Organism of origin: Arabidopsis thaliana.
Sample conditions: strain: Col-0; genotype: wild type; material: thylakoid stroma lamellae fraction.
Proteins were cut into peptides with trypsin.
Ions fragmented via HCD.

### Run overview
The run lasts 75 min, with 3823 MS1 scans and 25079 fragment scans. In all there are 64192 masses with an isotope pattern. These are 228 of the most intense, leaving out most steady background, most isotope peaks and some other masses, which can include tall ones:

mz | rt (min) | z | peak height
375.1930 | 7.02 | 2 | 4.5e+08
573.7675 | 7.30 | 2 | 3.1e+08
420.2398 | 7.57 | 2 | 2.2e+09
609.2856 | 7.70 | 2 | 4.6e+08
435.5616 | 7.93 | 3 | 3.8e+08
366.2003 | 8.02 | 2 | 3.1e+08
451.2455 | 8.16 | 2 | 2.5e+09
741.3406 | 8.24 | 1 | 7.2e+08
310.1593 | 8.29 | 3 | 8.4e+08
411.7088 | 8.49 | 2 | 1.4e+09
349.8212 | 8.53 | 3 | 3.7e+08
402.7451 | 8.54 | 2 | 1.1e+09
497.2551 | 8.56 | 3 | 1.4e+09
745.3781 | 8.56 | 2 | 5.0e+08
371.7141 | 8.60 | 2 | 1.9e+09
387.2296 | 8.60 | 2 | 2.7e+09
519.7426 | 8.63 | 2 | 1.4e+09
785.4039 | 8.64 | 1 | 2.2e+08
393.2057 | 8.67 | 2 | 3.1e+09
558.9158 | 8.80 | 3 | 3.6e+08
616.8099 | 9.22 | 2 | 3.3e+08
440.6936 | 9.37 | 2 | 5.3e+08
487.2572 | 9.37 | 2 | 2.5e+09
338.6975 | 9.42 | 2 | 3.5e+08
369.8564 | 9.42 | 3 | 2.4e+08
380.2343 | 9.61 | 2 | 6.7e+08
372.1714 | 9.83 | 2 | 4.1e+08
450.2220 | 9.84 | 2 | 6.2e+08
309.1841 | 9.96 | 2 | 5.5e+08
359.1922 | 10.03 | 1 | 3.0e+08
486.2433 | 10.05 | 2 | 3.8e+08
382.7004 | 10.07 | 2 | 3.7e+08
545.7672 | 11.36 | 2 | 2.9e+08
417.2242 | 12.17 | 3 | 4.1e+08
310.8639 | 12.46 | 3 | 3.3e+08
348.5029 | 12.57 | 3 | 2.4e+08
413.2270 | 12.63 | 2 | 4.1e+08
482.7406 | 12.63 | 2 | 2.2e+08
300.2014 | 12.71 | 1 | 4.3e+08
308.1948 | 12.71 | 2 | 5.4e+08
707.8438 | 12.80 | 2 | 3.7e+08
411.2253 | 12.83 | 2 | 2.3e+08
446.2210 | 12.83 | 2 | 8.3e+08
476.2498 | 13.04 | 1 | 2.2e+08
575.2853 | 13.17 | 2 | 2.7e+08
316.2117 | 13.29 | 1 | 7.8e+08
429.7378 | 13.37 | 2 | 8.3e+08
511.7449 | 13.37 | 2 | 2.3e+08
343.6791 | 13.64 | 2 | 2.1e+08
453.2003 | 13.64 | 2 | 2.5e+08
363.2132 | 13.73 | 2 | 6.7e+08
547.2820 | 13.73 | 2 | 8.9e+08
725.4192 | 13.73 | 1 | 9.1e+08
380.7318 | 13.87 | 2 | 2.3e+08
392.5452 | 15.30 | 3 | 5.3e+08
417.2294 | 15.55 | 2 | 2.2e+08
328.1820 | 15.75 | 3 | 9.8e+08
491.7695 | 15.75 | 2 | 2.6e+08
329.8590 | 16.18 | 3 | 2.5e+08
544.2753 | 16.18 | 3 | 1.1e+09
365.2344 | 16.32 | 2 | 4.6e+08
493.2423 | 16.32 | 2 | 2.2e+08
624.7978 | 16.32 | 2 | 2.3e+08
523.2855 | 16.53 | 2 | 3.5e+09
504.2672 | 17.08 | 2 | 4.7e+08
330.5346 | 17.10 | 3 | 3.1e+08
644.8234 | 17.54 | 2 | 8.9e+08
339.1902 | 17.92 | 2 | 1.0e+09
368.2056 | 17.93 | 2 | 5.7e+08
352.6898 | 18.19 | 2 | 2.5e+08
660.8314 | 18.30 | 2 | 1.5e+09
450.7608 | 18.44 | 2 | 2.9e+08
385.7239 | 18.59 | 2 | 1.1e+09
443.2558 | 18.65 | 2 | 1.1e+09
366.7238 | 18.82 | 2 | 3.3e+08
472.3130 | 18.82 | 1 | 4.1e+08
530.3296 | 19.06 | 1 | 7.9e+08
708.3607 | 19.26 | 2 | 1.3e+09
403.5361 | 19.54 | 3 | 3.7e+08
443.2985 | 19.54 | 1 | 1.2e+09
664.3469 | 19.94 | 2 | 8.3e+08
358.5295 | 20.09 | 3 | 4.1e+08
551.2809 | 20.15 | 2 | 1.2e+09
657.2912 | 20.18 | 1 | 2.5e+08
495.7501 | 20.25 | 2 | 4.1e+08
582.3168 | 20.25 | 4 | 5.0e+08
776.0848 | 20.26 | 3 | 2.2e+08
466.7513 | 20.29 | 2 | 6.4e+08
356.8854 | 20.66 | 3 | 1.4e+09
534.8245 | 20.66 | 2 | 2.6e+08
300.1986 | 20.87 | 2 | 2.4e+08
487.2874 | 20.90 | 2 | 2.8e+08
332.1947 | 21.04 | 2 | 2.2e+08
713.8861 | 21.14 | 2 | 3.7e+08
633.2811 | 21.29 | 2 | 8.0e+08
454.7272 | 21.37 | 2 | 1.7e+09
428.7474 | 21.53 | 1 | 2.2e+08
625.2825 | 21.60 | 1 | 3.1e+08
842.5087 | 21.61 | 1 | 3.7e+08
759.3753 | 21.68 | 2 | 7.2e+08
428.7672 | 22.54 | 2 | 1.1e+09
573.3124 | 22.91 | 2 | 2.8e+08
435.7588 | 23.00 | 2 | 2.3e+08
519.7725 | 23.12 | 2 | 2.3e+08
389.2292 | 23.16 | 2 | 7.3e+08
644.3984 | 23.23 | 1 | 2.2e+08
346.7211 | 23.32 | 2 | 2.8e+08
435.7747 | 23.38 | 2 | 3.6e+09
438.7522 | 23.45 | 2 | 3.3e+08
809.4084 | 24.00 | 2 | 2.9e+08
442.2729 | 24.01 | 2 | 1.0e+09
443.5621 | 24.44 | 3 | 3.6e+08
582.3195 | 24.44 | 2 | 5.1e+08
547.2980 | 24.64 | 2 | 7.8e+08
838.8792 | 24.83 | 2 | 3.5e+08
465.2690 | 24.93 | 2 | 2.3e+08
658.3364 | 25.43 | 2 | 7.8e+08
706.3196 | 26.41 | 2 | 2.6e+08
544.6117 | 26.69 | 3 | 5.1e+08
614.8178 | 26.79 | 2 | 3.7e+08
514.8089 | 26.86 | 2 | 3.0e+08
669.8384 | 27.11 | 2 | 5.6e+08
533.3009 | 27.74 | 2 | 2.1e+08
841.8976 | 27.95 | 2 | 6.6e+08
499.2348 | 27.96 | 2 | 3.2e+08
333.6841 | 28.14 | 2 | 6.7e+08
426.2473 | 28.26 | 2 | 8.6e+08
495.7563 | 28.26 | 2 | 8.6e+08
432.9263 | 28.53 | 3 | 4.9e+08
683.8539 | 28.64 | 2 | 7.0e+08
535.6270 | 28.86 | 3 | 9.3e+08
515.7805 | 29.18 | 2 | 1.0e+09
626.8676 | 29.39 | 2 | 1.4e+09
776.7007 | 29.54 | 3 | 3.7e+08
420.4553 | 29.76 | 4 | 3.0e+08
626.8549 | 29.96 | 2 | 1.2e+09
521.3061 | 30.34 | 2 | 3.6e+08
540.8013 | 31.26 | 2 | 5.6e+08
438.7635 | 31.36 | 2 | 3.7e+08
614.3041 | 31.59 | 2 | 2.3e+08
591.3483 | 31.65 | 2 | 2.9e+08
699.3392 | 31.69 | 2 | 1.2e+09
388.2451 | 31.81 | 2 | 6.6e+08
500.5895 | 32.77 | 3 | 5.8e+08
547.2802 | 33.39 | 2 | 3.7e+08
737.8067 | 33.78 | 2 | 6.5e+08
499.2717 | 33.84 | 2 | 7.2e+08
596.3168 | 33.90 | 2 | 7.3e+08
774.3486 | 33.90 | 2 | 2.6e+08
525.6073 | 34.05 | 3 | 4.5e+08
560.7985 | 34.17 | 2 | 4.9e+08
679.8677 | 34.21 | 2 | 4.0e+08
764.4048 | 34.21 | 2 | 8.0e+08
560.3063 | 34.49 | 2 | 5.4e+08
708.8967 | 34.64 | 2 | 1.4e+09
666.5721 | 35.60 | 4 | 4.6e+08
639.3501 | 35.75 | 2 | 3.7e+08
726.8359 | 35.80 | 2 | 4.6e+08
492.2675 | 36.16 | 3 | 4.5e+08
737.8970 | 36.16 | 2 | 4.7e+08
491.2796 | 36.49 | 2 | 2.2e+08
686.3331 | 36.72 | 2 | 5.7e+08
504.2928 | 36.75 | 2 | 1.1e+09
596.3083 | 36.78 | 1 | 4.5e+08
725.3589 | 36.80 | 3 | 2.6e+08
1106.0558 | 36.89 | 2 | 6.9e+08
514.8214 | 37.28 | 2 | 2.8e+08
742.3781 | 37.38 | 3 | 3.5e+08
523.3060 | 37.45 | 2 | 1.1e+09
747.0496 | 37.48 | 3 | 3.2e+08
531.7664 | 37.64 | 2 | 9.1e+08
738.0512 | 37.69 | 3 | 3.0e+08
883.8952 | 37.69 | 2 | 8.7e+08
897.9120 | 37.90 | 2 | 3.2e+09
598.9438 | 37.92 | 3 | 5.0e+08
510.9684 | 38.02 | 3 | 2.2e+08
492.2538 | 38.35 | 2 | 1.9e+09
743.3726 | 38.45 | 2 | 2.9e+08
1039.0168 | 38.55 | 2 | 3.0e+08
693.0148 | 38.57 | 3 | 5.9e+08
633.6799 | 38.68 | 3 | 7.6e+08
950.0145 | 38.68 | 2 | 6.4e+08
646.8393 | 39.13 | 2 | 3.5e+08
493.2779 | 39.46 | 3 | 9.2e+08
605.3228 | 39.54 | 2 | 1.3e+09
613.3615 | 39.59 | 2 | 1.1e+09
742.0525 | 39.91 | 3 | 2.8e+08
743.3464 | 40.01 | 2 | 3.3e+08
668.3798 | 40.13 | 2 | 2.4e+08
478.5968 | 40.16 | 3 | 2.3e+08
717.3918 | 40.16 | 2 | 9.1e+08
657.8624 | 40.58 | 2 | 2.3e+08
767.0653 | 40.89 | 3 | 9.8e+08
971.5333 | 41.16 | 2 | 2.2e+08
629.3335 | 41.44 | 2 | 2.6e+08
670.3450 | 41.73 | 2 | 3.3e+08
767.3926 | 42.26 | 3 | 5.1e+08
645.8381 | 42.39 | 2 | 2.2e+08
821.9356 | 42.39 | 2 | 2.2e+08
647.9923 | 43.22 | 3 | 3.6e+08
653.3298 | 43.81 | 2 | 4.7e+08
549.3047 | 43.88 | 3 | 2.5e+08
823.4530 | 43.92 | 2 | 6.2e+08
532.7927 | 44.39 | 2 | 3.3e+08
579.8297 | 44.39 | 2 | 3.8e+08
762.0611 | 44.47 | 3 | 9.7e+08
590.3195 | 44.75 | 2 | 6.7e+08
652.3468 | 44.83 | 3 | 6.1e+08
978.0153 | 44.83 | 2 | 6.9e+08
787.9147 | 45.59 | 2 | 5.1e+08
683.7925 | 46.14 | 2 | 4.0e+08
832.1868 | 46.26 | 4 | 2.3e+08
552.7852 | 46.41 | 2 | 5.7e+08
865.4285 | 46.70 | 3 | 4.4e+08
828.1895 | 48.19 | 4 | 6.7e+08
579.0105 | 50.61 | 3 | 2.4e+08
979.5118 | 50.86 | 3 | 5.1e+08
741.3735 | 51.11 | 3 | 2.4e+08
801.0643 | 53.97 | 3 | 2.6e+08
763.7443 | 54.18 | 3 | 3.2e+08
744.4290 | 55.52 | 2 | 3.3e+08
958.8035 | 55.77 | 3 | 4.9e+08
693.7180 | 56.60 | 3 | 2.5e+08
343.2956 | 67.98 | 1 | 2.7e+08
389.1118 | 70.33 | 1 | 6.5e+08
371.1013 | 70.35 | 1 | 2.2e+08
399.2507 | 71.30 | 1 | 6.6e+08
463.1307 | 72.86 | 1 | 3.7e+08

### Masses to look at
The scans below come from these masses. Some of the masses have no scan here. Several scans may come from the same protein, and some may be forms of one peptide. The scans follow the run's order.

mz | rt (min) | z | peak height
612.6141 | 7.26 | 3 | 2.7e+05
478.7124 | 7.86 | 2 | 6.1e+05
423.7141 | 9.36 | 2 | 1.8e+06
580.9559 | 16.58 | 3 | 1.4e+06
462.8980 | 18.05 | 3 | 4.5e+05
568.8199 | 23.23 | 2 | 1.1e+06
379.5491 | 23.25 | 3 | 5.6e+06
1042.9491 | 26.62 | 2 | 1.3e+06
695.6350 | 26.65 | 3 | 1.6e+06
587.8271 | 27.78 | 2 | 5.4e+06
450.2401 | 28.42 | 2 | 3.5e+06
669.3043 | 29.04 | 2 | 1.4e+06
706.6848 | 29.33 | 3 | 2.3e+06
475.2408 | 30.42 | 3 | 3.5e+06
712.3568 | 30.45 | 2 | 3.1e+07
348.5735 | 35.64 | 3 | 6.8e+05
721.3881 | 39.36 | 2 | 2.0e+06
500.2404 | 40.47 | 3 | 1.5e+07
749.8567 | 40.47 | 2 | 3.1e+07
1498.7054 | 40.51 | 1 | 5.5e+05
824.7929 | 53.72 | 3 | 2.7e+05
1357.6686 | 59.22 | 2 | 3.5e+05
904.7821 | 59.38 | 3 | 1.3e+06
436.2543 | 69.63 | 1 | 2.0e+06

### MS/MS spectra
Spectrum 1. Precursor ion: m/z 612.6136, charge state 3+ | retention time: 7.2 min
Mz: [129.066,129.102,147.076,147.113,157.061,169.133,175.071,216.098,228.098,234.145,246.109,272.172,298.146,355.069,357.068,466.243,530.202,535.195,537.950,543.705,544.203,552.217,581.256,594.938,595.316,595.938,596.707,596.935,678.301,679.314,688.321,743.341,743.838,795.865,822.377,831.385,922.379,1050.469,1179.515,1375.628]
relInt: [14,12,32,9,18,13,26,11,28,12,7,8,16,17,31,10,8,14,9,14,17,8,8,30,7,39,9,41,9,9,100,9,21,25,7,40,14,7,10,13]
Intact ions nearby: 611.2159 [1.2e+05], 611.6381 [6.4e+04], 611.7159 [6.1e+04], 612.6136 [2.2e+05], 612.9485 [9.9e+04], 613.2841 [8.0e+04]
Fragment matches:
m/z 147.11: y1
m/z 234.15: y2
m/z 678.30: y6
m/z 922.38: y8
m/z 1050.47: y9
m/z 1179.52: y10
m/z 1375.63: y12
m/z 688.32: y12 2+
m/z 795.87: y14 2+
m/z 831.39: y15 2+
m/z 175.07: b2
m/z 246.11: b3
m/z 129.10: y1-H2O
m/z 581.26: y10-H2O 2+
m/z 679.31: y12-H2O 2+
m/z 743.34: y13-H2O 2+
m/z 743.84: y13-NH3 2+
m/z 822.38: y15-H2O 2+
m/z 157.06: b2-H2O
m/z 228.10: b3-H2O
m/z 147.08: a2
m/z 216.10: int. SQ
First choice: SSASQPVEKDESNDQSK (0.99)

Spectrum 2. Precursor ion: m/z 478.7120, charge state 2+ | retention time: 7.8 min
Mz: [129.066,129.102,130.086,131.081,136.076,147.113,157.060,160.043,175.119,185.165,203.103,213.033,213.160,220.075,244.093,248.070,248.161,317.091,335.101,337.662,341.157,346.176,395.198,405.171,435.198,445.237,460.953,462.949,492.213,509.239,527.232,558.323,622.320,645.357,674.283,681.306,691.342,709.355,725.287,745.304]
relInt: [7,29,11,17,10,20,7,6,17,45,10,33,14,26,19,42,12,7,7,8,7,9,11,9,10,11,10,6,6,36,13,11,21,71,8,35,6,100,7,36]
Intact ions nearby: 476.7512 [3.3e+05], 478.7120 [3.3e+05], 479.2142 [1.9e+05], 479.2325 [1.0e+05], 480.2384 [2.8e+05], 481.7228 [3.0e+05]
Fragment matches:
m/z 147.11: y1
m/z 248.16: y2
m/z 395.20: y3
m/z 509.24: y4
m/z 622.32: y5
m/z 709.36: y6
m/z 435.20: y7 2+
m/z 248.07: b2
m/z 335.10: b3
m/z 129.10: y1-H2O
m/z 130.09: y1-NH3
m/z 445.24: y4-CH4SO
m/z 492.21: y4-NH3
m/z 558.32: y5-CH4SO
m/z 645.36: y6-CH4SO
m/z 691.34: y6-H2O
m/z 346.18: y6-H2O 2+
m/z 317.09: b3-H2O
m/z 220.08: a2
First choice: SC(cam)SLNM(ox)TK (0.99)

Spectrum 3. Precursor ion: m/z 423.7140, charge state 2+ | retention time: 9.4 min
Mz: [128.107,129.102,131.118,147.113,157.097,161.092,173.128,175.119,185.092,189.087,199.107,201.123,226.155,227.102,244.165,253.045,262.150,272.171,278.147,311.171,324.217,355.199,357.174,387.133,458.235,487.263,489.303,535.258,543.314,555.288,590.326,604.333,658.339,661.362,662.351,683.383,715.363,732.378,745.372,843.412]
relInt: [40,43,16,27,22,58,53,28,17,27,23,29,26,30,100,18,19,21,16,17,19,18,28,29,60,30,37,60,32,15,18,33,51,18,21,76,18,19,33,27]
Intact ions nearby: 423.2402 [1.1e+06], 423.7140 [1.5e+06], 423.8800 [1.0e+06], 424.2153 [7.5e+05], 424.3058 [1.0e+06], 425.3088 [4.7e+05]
Fragment matches:
m/z 147.11: y1
m/z 244.17: y2
m/z 543.31: y5
m/z 658.34: y6
m/z 745.37: y7
m/z 189.09: b2
m/z 129.10: y1-H2O
m/z 226.16: y2-H2O
m/z 355.20: y3-H2O
m/z 161.09: a2
First choice: TSDGLEPK (0.99)

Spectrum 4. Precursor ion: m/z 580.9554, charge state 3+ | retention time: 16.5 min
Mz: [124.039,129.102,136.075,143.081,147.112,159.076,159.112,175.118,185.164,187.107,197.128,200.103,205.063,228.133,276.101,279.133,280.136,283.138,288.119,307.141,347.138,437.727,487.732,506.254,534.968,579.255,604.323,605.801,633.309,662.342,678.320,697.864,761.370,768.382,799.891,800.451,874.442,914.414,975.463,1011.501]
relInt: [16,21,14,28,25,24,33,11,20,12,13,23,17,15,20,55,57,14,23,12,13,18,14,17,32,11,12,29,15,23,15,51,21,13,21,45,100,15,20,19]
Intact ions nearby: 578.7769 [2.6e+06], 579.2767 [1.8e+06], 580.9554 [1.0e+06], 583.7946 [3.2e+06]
Fragment matches:
m/z 147.11: y1
m/z 307.14: y2
m/z 579.26: y5
m/z 678.32: y6
m/z 874.44: y8
m/z 437.73: y8 2+
m/z 1011.50: y9
m/z 506.25: y9 2+
m/z 605.80: y11 2+
m/z 662.34: y12 2+
m/z 697.86: y13 2+
m/z 799.89: y15 2+
m/z 143.08: b2
m/z 200.10: b3
m/z 347.14: b4
m/z 129.10: y1-H2O
m/z 283.14: b4-CH4SO
m/z 159.08: int. AS
m/z 197.13: int. PV
m/z 205.06: int. GM(ox)
m/z 276.10: int. AGM(ox)
First choice: AAGM(ox)ALAQHPVVNASC(cam)K (0.99)

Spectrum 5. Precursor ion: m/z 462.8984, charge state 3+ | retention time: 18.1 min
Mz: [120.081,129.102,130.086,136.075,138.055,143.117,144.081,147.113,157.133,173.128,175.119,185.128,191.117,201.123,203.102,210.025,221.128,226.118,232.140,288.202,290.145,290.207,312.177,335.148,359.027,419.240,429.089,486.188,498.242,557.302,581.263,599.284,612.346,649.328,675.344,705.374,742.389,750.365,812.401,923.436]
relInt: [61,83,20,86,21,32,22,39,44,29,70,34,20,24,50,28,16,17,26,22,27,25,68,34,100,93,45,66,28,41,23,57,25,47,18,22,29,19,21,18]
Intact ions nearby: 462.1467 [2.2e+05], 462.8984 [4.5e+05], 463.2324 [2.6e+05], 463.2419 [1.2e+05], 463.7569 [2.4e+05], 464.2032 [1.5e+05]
Fragment matches:
m/z 175.12: y1
m/z 312.18: y2
m/z 498.24: y4
m/z 599.28: y5
m/z 812.40: y7
First choice: NTM(ox)LVNVTADHR (0.90)

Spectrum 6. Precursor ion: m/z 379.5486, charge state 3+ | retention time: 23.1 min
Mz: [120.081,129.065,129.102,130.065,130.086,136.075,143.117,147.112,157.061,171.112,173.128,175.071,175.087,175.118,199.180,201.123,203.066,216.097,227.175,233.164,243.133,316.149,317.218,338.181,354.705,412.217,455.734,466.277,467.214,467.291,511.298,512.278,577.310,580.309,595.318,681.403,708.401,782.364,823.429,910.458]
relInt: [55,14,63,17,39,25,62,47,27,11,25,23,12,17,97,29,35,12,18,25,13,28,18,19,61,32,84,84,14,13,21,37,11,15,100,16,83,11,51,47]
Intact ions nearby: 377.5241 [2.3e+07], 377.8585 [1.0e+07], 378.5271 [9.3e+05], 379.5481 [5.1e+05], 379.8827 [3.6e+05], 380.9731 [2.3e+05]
Fragment matches:
m/z 147.11: y1
m/z 466.28: y3
m/z 595.32: y4
m/z 708.40: y5
m/z 354.71: y5 2+
m/z 823.43: y6
m/z 412.22: y6 2+
m/z 910.46: y7
m/z 455.73: y7 2+
m/z 512.28: y8 2+
m/z 227.18: b2
m/z 129.10: y1-H2O
m/z 130.09: y1-NH3
m/z 577.31: y4-H2O
m/z 199.18: a2
m/z 173.13: int. LS-CO
m/z 175.07: int. SD-CO
m/z 201.12: int. LS
m/z 203.07: int. SD
m/z 243.13: int. LE
m/z 316.15: int. LSD
m/z 136.08: immonium Y
First choice: LLSDLEYRK (0.99)

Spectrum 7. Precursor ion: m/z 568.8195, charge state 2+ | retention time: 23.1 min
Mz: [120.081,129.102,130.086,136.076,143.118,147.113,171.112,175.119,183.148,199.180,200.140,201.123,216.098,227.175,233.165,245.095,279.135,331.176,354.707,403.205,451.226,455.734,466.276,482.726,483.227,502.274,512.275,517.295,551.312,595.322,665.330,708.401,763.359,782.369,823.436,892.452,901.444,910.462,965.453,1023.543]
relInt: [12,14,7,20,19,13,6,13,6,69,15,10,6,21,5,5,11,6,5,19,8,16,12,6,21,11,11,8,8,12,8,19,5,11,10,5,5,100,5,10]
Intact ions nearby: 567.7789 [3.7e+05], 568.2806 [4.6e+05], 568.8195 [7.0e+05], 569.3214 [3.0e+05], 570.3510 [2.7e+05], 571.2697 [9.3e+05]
The same neutral mass as scan 6, in a different charge state and at about the same time. The peaks in common include scan 6's y3, y4, y5, y5 2+, y6, y7, y7 2+ and y8 2+.
Fragment matches:
m/z 147.11: y1
m/z 466.28: y3
m/z 595.32: y4
m/z 708.40: y5
m/z 354.71: y5 2+
m/z 823.44: y6
m/z 910.46: y7
m/z 455.73: y7 2+
m/z 1023.54: y8
m/z 512.28: y8 2+
m/z 227.18: b2
m/z 129.10: y1-H2O
m/z 130.09: y1-NH3
m/z 892.45: y7-H2O
m/z 199.18: a2
m/z 201.12: int. LS
m/z 136.08: immonium Y
First choice: LLSDLEYRK (0.99)

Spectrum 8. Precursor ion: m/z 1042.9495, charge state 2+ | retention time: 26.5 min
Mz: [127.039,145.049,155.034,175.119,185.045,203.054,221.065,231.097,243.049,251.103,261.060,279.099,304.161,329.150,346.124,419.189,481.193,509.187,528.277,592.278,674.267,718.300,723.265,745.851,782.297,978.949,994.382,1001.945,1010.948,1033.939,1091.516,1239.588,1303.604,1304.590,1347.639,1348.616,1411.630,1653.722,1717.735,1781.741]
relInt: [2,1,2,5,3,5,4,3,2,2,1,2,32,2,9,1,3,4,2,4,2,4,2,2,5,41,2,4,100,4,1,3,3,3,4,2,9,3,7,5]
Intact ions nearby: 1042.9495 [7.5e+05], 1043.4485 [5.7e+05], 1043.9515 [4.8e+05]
Fragment matches:
m/z 175.12: y1
m/z 304.16: y2
m/z 419.19: y3
m/z 782.30: y6
m/z 994.38: y8
m/z 723.27: b6
m/z 1091.52: b9
m/z 1303.60: b11
m/z 1781.74: b15
m/z 718.30: y6-CH4SO
m/z 1717.74: b15-CH4SO
m/z 1010.95: precursor-CH4SO 2+
m/z 1033.94: precursor-H2O 2+
First choice: (pyro)-QYETM(ox)AVLRPDM(ox)SEDER (0.90)

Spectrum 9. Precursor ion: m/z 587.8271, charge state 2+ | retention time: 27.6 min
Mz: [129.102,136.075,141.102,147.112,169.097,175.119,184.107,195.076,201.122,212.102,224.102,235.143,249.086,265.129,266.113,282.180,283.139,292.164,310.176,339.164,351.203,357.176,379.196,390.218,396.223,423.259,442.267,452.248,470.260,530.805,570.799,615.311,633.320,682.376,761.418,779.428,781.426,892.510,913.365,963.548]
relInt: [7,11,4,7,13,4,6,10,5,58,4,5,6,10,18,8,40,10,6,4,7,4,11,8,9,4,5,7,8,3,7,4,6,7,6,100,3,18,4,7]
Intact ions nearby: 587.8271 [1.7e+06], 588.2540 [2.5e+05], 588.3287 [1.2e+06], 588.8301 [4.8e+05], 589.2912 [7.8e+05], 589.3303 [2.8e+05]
Fragment matches:
m/z 147.11: y1
m/z 310.18: y2
m/z 423.26: y3
m/z 682.38: y6
m/z 779.43: y7
m/z 390.22: y7 2+
m/z 892.51: y8
m/z 963.55: y9
m/z 530.81: y10 2+
m/z 212.10: b2
m/z 283.14: b3
m/z 396.22: b4
m/z 129.10: y1-H2O
m/z 292.16: y2-H2O
m/z 761.42: y7-H2O
m/z 195.08: b2-NH3
m/z 265.13: b3-H2O
m/z 266.11: b3-NH3
m/z 379.20: b4-NH3
m/z 184.11: a2
m/z 141.10: int. PA-CO
m/z 169.10: int. PA
m/z 282.18: int. PAL
m/z 357.18: int. PGTT
m/z 470.26: int. PGTTL
m/z 633.32: int. PGTTLY
m/z 136.08: immonium Y
First choice: NPALPGTTLYK (0.99)

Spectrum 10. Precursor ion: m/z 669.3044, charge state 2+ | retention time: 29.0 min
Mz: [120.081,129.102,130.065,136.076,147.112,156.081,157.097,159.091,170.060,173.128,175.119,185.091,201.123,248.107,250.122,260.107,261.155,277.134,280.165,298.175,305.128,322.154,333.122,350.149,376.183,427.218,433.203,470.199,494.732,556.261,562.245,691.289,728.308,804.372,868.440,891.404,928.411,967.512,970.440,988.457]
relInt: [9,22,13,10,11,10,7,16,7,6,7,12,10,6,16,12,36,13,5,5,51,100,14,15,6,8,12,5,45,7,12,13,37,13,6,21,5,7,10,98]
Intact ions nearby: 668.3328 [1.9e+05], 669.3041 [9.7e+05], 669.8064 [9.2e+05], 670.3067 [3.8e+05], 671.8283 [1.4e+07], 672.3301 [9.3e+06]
Fragment matches:
m/z 147.11: y1
m/z 261.16: y2
m/z 376.18: y3
m/z 433.20: y4
m/z 562.25: y5
m/z 691.29: y6
m/z 804.37: y7
m/z 891.40: y8
m/z 988.46: y9
m/z 494.73: y9 2+
m/z 350.15: b2
m/z 129.10: y1-H2O
m/z 970.44: y9-H2O
m/z 322.15: a2
m/z 157.10: int. PS-CO
m/z 173.13: int. SI-CO
m/z 185.09: int. PS
m/z 201.12: int. SI
m/z 280.17: int. PSI-H2O
m/z 298.18: int. PSI
m/z 427.22: int. PSIE
m/z 556.26: int. PSIEE
m/z 136.08: immonium Y
m/z 159.09: immonium W
First choice: WYPSIEEGN(deam)NK (0.95)

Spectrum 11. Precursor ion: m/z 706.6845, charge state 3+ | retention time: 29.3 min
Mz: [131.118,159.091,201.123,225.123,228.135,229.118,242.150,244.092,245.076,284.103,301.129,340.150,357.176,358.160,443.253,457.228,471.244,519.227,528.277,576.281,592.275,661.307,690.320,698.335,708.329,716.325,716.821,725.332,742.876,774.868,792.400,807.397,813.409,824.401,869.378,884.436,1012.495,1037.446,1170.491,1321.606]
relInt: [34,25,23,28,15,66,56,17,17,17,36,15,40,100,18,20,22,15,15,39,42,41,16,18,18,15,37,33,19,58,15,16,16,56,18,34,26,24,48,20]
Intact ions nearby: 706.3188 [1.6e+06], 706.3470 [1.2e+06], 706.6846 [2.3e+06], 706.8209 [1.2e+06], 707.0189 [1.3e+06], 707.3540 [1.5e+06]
Fragment matches:
m/z 708.33: y5
m/z 807.40: y6
m/z 1321.61: y11
m/z 661.31: y11 2+
m/z 725.33: y12 2+
m/z 774.87: y13 2+
m/z 824.40: y14 2+
m/z 229.12: b2
m/z 358.16: b3
m/z 471.24: b4
m/z 690.32: y5-H2O
m/z 716.33: y12-H2O 2+
m/z 716.82: y12-NH3 2+
m/z 792.40: y14-CH4SO 2+
m/z 340.15: b3-H2O
m/z 201.12: a2
m/z 228.14: int. VQ
m/z 245.08: int. DE
m/z 357.18: int. QVE
m/z 457.23: int. DEIV
First choice: LDEIVVQGDDVQVEEM(ox)RK (0.90)

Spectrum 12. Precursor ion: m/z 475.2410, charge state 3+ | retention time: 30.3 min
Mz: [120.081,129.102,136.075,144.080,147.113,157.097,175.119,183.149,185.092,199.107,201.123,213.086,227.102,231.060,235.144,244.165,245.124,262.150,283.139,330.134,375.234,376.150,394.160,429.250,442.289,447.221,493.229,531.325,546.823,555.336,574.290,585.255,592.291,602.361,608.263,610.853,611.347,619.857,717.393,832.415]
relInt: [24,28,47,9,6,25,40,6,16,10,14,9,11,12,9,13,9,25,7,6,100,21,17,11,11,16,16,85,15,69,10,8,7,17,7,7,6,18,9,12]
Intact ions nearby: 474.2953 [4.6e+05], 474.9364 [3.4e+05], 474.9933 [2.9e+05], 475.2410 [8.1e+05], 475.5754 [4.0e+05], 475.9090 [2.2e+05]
Fragment matches:
m/z 175.12: y1
m/z 262.15: y2
m/z 375.23: y3
m/z 531.33: y5
m/z 602.36: y6
m/z 717.39: y7
m/z 832.42: y8
m/z 394.16: b3
m/z 493.23: b4
m/z 592.29: b5
m/z 245.12: y2-NH3
m/z 213.09: b2-H2O
m/z 376.15: b3-H2O
m/z 574.29: b5-H2O
m/z 129.10: int. GV-CO
m/z 157.10: int. GV
m/z 201.12: int. LS
m/z 231.06: int. DD
m/z 136.08: immonium Y
First choice: ETYVVDDAGVLSR (0.99)

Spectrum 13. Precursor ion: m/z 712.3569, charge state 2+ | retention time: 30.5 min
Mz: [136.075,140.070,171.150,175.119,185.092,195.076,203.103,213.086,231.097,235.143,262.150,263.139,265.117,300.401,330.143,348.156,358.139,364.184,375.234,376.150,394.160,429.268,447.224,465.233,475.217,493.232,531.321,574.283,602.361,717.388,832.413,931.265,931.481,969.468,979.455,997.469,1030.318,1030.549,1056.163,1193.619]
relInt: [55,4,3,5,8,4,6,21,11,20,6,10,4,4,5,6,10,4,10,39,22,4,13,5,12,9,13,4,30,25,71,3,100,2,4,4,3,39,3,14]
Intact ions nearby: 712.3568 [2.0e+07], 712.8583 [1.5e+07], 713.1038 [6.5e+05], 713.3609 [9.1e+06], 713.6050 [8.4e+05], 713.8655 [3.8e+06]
Same neutral mass as scan 12, in a different charge state and at about the same time. Recurring here: that scan's b4, y1, y2, y3, y5, y6, y7 and y8.
Fragment matches:
m/z 175.12: y1
m/z 262.15: y2
m/z 375.23: y3
m/z 531.32: y5
m/z 602.36: y6
m/z 717.39: y7
m/z 832.41: y8
m/z 931.48: y9
m/z 1030.55: y10
m/z 1193.62: y11
m/z 231.10: b2
m/z 394.16: b3
m/z 493.23: b4
m/z 213.09: b2-H2O
m/z 376.15: b3-H2O
m/z 475.22: b4-H2O
m/z 574.28: b5-H2O
m/z 203.10: a2
m/z 465.23: a4
m/z 235.14: int. YV-CO
m/z 263.14: int. YV
m/z 265.12: int. TY
m/z 364.18: int. TYV
m/z 136.08: immonium Y
First choice: ETYVVDDAGVLSR (0.99)

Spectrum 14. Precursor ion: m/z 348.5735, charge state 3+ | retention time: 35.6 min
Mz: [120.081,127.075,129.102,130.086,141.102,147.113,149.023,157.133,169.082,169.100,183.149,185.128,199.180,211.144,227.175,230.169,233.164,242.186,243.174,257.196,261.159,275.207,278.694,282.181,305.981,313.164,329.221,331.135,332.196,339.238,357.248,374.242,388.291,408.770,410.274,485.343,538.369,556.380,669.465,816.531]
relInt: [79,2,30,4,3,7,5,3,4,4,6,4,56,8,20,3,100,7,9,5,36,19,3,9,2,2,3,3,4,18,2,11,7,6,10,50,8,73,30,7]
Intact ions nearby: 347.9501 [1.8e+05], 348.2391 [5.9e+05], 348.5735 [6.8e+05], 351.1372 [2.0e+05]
Fragment matches:
m/z 147.11: y1
m/z 275.21: y2
m/z 388.29: y3
m/z 485.34: y4
m/z 243.17: y4 2+
m/z 556.38: y5
m/z 278.69: y5 2+
m/z 669.47: y6
m/z 816.53: y7
m/z 408.77: y7 2+
m/z 227.18: b2
m/z 374.24: b3
m/z 129.10: y1-H2O
m/z 130.09: y1-NH3
m/z 257.20: y2-H2O
m/z 199.18: a2
m/z 157.13: int. IA-CO
m/z 183.15: int. PL-CO
m/z 185.13: int. IA
m/z 211.14: int. PL
m/z 233.16: int. LF-CO
m/z 242.19: int. LK
m/z 261.16: int. LF
m/z 282.18: int. IAP
m/z 332.20: int. FIA
m/z 339.24: int. PLK
m/z 410.27: int. APLK
m/z 120.08: immonium F
First choice: LLFIAPLKK selected as M+1 (0.99)

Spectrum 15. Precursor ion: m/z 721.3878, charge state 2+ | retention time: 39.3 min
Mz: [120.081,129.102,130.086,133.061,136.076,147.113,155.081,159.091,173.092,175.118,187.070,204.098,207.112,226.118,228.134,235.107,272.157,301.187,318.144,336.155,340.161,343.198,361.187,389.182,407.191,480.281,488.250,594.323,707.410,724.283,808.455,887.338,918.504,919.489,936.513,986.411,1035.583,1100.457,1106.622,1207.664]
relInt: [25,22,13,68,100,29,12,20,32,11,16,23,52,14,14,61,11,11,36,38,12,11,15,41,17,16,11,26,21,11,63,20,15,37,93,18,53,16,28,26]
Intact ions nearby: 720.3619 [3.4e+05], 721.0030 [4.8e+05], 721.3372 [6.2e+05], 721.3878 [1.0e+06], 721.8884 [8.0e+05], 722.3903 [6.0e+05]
Fragment matches:
m/z 147.11: y1
m/z 480.28: y4
m/z 594.32: y5
m/z 707.41: y6
m/z 808.46: y7
m/z 936.51: y8
m/z 1035.58: y9
m/z 1106.62: y10
m/z 1207.66: y11
m/z 235.11: b2
m/z 336.16: b3
m/z 407.19: b4
m/z 129.10: y1-H2O
m/z 130.09: y1-NH3
m/z 918.50: y8-H2O
m/z 919.49: y8-NH3
m/z 318.14: b3-H2O
m/z 389.18: b4-H2O
m/z 488.25: b5-H2O
m/z 207.11: a2
m/z 155.08: int. AT-H2O
m/z 173.09: int. AT
m/z 228.13: int. VQ
m/z 343.20: int. QTI
m/z 120.08: immonium F
m/z 136.08: immonium Y
First choice: YATAVQTINSFVK (0.99)

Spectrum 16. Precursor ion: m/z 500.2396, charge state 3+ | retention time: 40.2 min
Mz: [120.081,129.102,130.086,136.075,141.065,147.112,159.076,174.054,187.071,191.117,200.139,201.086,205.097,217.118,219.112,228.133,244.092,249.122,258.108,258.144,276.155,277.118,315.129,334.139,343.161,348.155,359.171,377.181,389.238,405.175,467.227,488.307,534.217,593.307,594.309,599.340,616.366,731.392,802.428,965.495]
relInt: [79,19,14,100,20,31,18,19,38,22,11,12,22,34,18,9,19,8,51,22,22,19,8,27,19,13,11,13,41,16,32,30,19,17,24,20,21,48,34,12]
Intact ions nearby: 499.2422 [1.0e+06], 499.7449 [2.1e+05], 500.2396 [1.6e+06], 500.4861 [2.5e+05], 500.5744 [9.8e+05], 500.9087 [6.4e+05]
Fragment matches:
m/z 147.11: y1
m/z 276.16: y2
m/z 389.24: y3
m/z 488.31: y4
m/z 616.37: y5
m/z 731.39: y6
m/z 802.43: y7
m/z 965.50: y8
m/z 187.07: b2
m/z 258.11: b3
m/z 405.18: b4
m/z 534.22: b5
m/z 129.10: y1-H2O
m/z 130.09: y1-NH3
m/z 258.14: y2-H2O
m/z 599.34: y5-NH3
m/z 159.08: a2
m/z 377.18: a4
m/z 191.12: int. AF-CO
m/z 200.14: int. QV-CO
m/z 219.11: int. AF
m/z 228.13: int. QV
m/z 244.09: int. DQ
m/z 249.12: int. FE-CO
m/z 277.12: int. FE
m/z 315.13: int. ADQ
m/z 334.14: int. DAF
m/z 343.16: int. DQV
m/z 348.16: int. AFE
m/z 120.08: immonium F
m/z 136.08: immonium Y
First choice: ADAFEYADQVLEK (0.99)

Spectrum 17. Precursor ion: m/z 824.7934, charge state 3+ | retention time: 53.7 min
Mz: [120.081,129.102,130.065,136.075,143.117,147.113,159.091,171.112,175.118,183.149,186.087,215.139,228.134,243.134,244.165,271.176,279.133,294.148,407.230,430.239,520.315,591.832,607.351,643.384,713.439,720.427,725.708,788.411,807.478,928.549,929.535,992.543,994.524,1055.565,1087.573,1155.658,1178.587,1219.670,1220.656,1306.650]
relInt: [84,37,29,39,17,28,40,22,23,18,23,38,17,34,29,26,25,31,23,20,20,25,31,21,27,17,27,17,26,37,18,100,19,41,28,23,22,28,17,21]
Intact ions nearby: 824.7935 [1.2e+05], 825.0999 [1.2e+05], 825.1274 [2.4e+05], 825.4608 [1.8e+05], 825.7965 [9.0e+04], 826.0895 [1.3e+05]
Fragment matches:
m/z 147.11: y1
m/z 294.15: y2
m/z 407.23: y3
m/z 520.32: y4
m/z 607.35: y5
m/z 720.43: y6
m/z 807.48: y7
m/z 992.54: y9
m/z 1219.67: y12
m/z 591.83: b13 2+
m/z 129.10: y1-H2O
m/z 928.55: y9-CH4SO
m/z 186.09: int. AGG
m/z 228.13: int. GGI
m/z 120.08: immonium F
First choice: GGNPGFKVAILGAAGGIGQSLSLLM(ox)K (0.90)

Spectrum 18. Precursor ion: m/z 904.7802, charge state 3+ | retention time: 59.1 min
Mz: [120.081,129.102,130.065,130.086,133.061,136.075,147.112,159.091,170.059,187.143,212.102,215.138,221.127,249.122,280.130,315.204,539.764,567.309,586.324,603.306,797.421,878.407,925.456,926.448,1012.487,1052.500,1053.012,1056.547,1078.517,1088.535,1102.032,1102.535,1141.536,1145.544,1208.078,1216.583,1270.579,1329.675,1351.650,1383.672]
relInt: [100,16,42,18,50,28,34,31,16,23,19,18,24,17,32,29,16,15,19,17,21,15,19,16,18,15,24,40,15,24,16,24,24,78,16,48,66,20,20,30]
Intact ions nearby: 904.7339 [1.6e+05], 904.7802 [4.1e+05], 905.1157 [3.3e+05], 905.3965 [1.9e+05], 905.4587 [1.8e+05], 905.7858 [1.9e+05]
Fragment matches:
m/z 147.11: y1
m/z 567.31: y5
m/z 925.46: y8
m/z 1088.54: y9
m/z 1145.54: y10
m/z 1216.58: y11
m/z 1329.68: y12
m/z 586.32: b5
m/z 1012.49: b9
m/z 1141.54: b10
m/z 1270.58: b11
m/z 1383.67: b12
m/z 129.10: y1-H2O
m/z 130.09: y1-NH3
m/z 120.08: immonium F
m/z 136.08: immonium Y
First choice: LPFDLPEAEEELIAGYQTEYSGIK (0.90)

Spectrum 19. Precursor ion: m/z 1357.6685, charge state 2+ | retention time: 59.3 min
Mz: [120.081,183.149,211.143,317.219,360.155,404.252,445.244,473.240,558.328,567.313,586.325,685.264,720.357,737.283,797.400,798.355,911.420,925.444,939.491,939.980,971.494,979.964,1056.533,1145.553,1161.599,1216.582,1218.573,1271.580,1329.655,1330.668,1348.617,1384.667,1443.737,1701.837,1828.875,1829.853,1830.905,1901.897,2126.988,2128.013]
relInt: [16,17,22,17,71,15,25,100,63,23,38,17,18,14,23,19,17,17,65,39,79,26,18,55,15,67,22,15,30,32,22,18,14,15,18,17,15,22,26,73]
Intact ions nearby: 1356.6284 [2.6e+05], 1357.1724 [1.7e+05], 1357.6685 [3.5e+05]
Fragment matches:
m/z 317.22: y3
m/z 404.25: y4
m/z 567.31: y5
m/z 797.40: y7
m/z 1145.55: y10
m/z 1216.58: y11
m/z 1329.66: y12
m/z 1829.85: y16
m/z 2126.99: y19
m/z 211.14: b2
m/z 473.24: b4
m/z 586.33: b5
m/z 2128.01: b19-H2O
m/z 183.15: a2
m/z 445.24: a4
m/z 558.33: a5
m/z 360.16: int. PFD
m/z 685.26: int. PEAEEE
m/z 120.08: immonium F
m/z 1330.67: y12 M+1
First choice: LPFDLPEAEEELIAGYQTEYSGIK selected as M+2 (0.90)

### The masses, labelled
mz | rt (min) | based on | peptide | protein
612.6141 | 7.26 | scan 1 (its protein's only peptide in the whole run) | SSASQPVEKDESNDQSK | hypothetical protein (A0A7G2E8P3) (rests on one peptide)
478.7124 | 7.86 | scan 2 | SC(cam)SLNM(ox)TK | At5g02940
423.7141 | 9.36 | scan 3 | TSDGLEPK | RPH1
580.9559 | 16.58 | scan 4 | AAGM(ox)ALAQHPVVNASC(cam)K | LTA2
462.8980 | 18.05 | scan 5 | NTM(ox)LVNVTADHR | LTA2
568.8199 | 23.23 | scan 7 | LLSDLEYRK | At1g54780
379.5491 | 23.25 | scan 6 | LLSDLEYRK | At1g54780
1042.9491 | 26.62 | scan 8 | (pyro)-QYETM(ox)AVLRPDM(ox)SEDER | RPS6
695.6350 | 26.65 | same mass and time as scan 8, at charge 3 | (pyro)-QYETM(ox)AVLRPDM(ox)SEDER | RPS6
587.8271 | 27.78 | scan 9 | NPALPGTTLYK | RPH1
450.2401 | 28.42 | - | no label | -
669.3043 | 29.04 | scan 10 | WYPSIEEGN(deam)NK | At1g54780
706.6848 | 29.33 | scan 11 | LDEIVVQGDDVQVEEM(ox)RK | CCB1
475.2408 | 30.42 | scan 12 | ETYVVDDAGVLSR | At1g54780
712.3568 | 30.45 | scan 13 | ETYVVDDAGVLSR | At1g54780
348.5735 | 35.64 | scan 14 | LLFIAPLKK selected as M+1 | At5g02940
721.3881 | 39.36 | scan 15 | YATAVQTINSFVK | ndhA
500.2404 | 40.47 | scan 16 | ADAFEYADQVLEK | At1g54780
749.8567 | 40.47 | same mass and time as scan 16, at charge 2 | ADAFEYADQVLEK | At1g54780
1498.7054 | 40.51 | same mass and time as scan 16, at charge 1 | ADAFEYADQVLEK | At1g54780
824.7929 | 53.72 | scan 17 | GGNPGFKVAILGAAGGIGQSLSLLM(ox)K | PMDH2
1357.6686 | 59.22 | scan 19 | LPFDLPEAEEELIAGYQTEYSGIK selected as M+2 | ndhA
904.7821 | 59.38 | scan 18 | LPFDLPEAEEELIAGYQTEYSGIK | ndhA
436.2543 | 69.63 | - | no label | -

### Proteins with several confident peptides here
- Scans 2 and 14: 2 peptides of Putative ion channel POLLUX-like 1 (At5g02940, Q8VZM7). These scans cover residues 328-335 and 488-496 of its 813 residues.
- Scans 3 and 9: 2 peptides of Protein RESISTANCE TO PHYTOPHTHORA 1, chloroplastic (RPH1, Q9ZU82). These scans cover residues 34-41 and 81-91 of its 197 residues.
- Scans 4 and 5: 2 peptides of Dihydrolipoyllysine-residue acetyltransferase component 4 of pyruvate dehydrogenase complex, chloroplastic (LTA2, Q9SQI8). These scans cover residues 316-332 and 443-454 of its 480 residues.
- Scans 6, 7, 10, 12, 13 and 16: 4 peptides of UPF0603 protein At1g54780, chloroplastic (At1g54780, Q9ZVL6). These scans cover residues 97-109, 118-126 and 142-165 of its 285 residues.
- Scans 15, 18 and 19: 2 peptides of NAD(P)H-quinone oxidoreductase subunit 1, chloroplastic (ndhA, Q37165). These scans cover residues 4-16 and 229-252 of its 360 residues.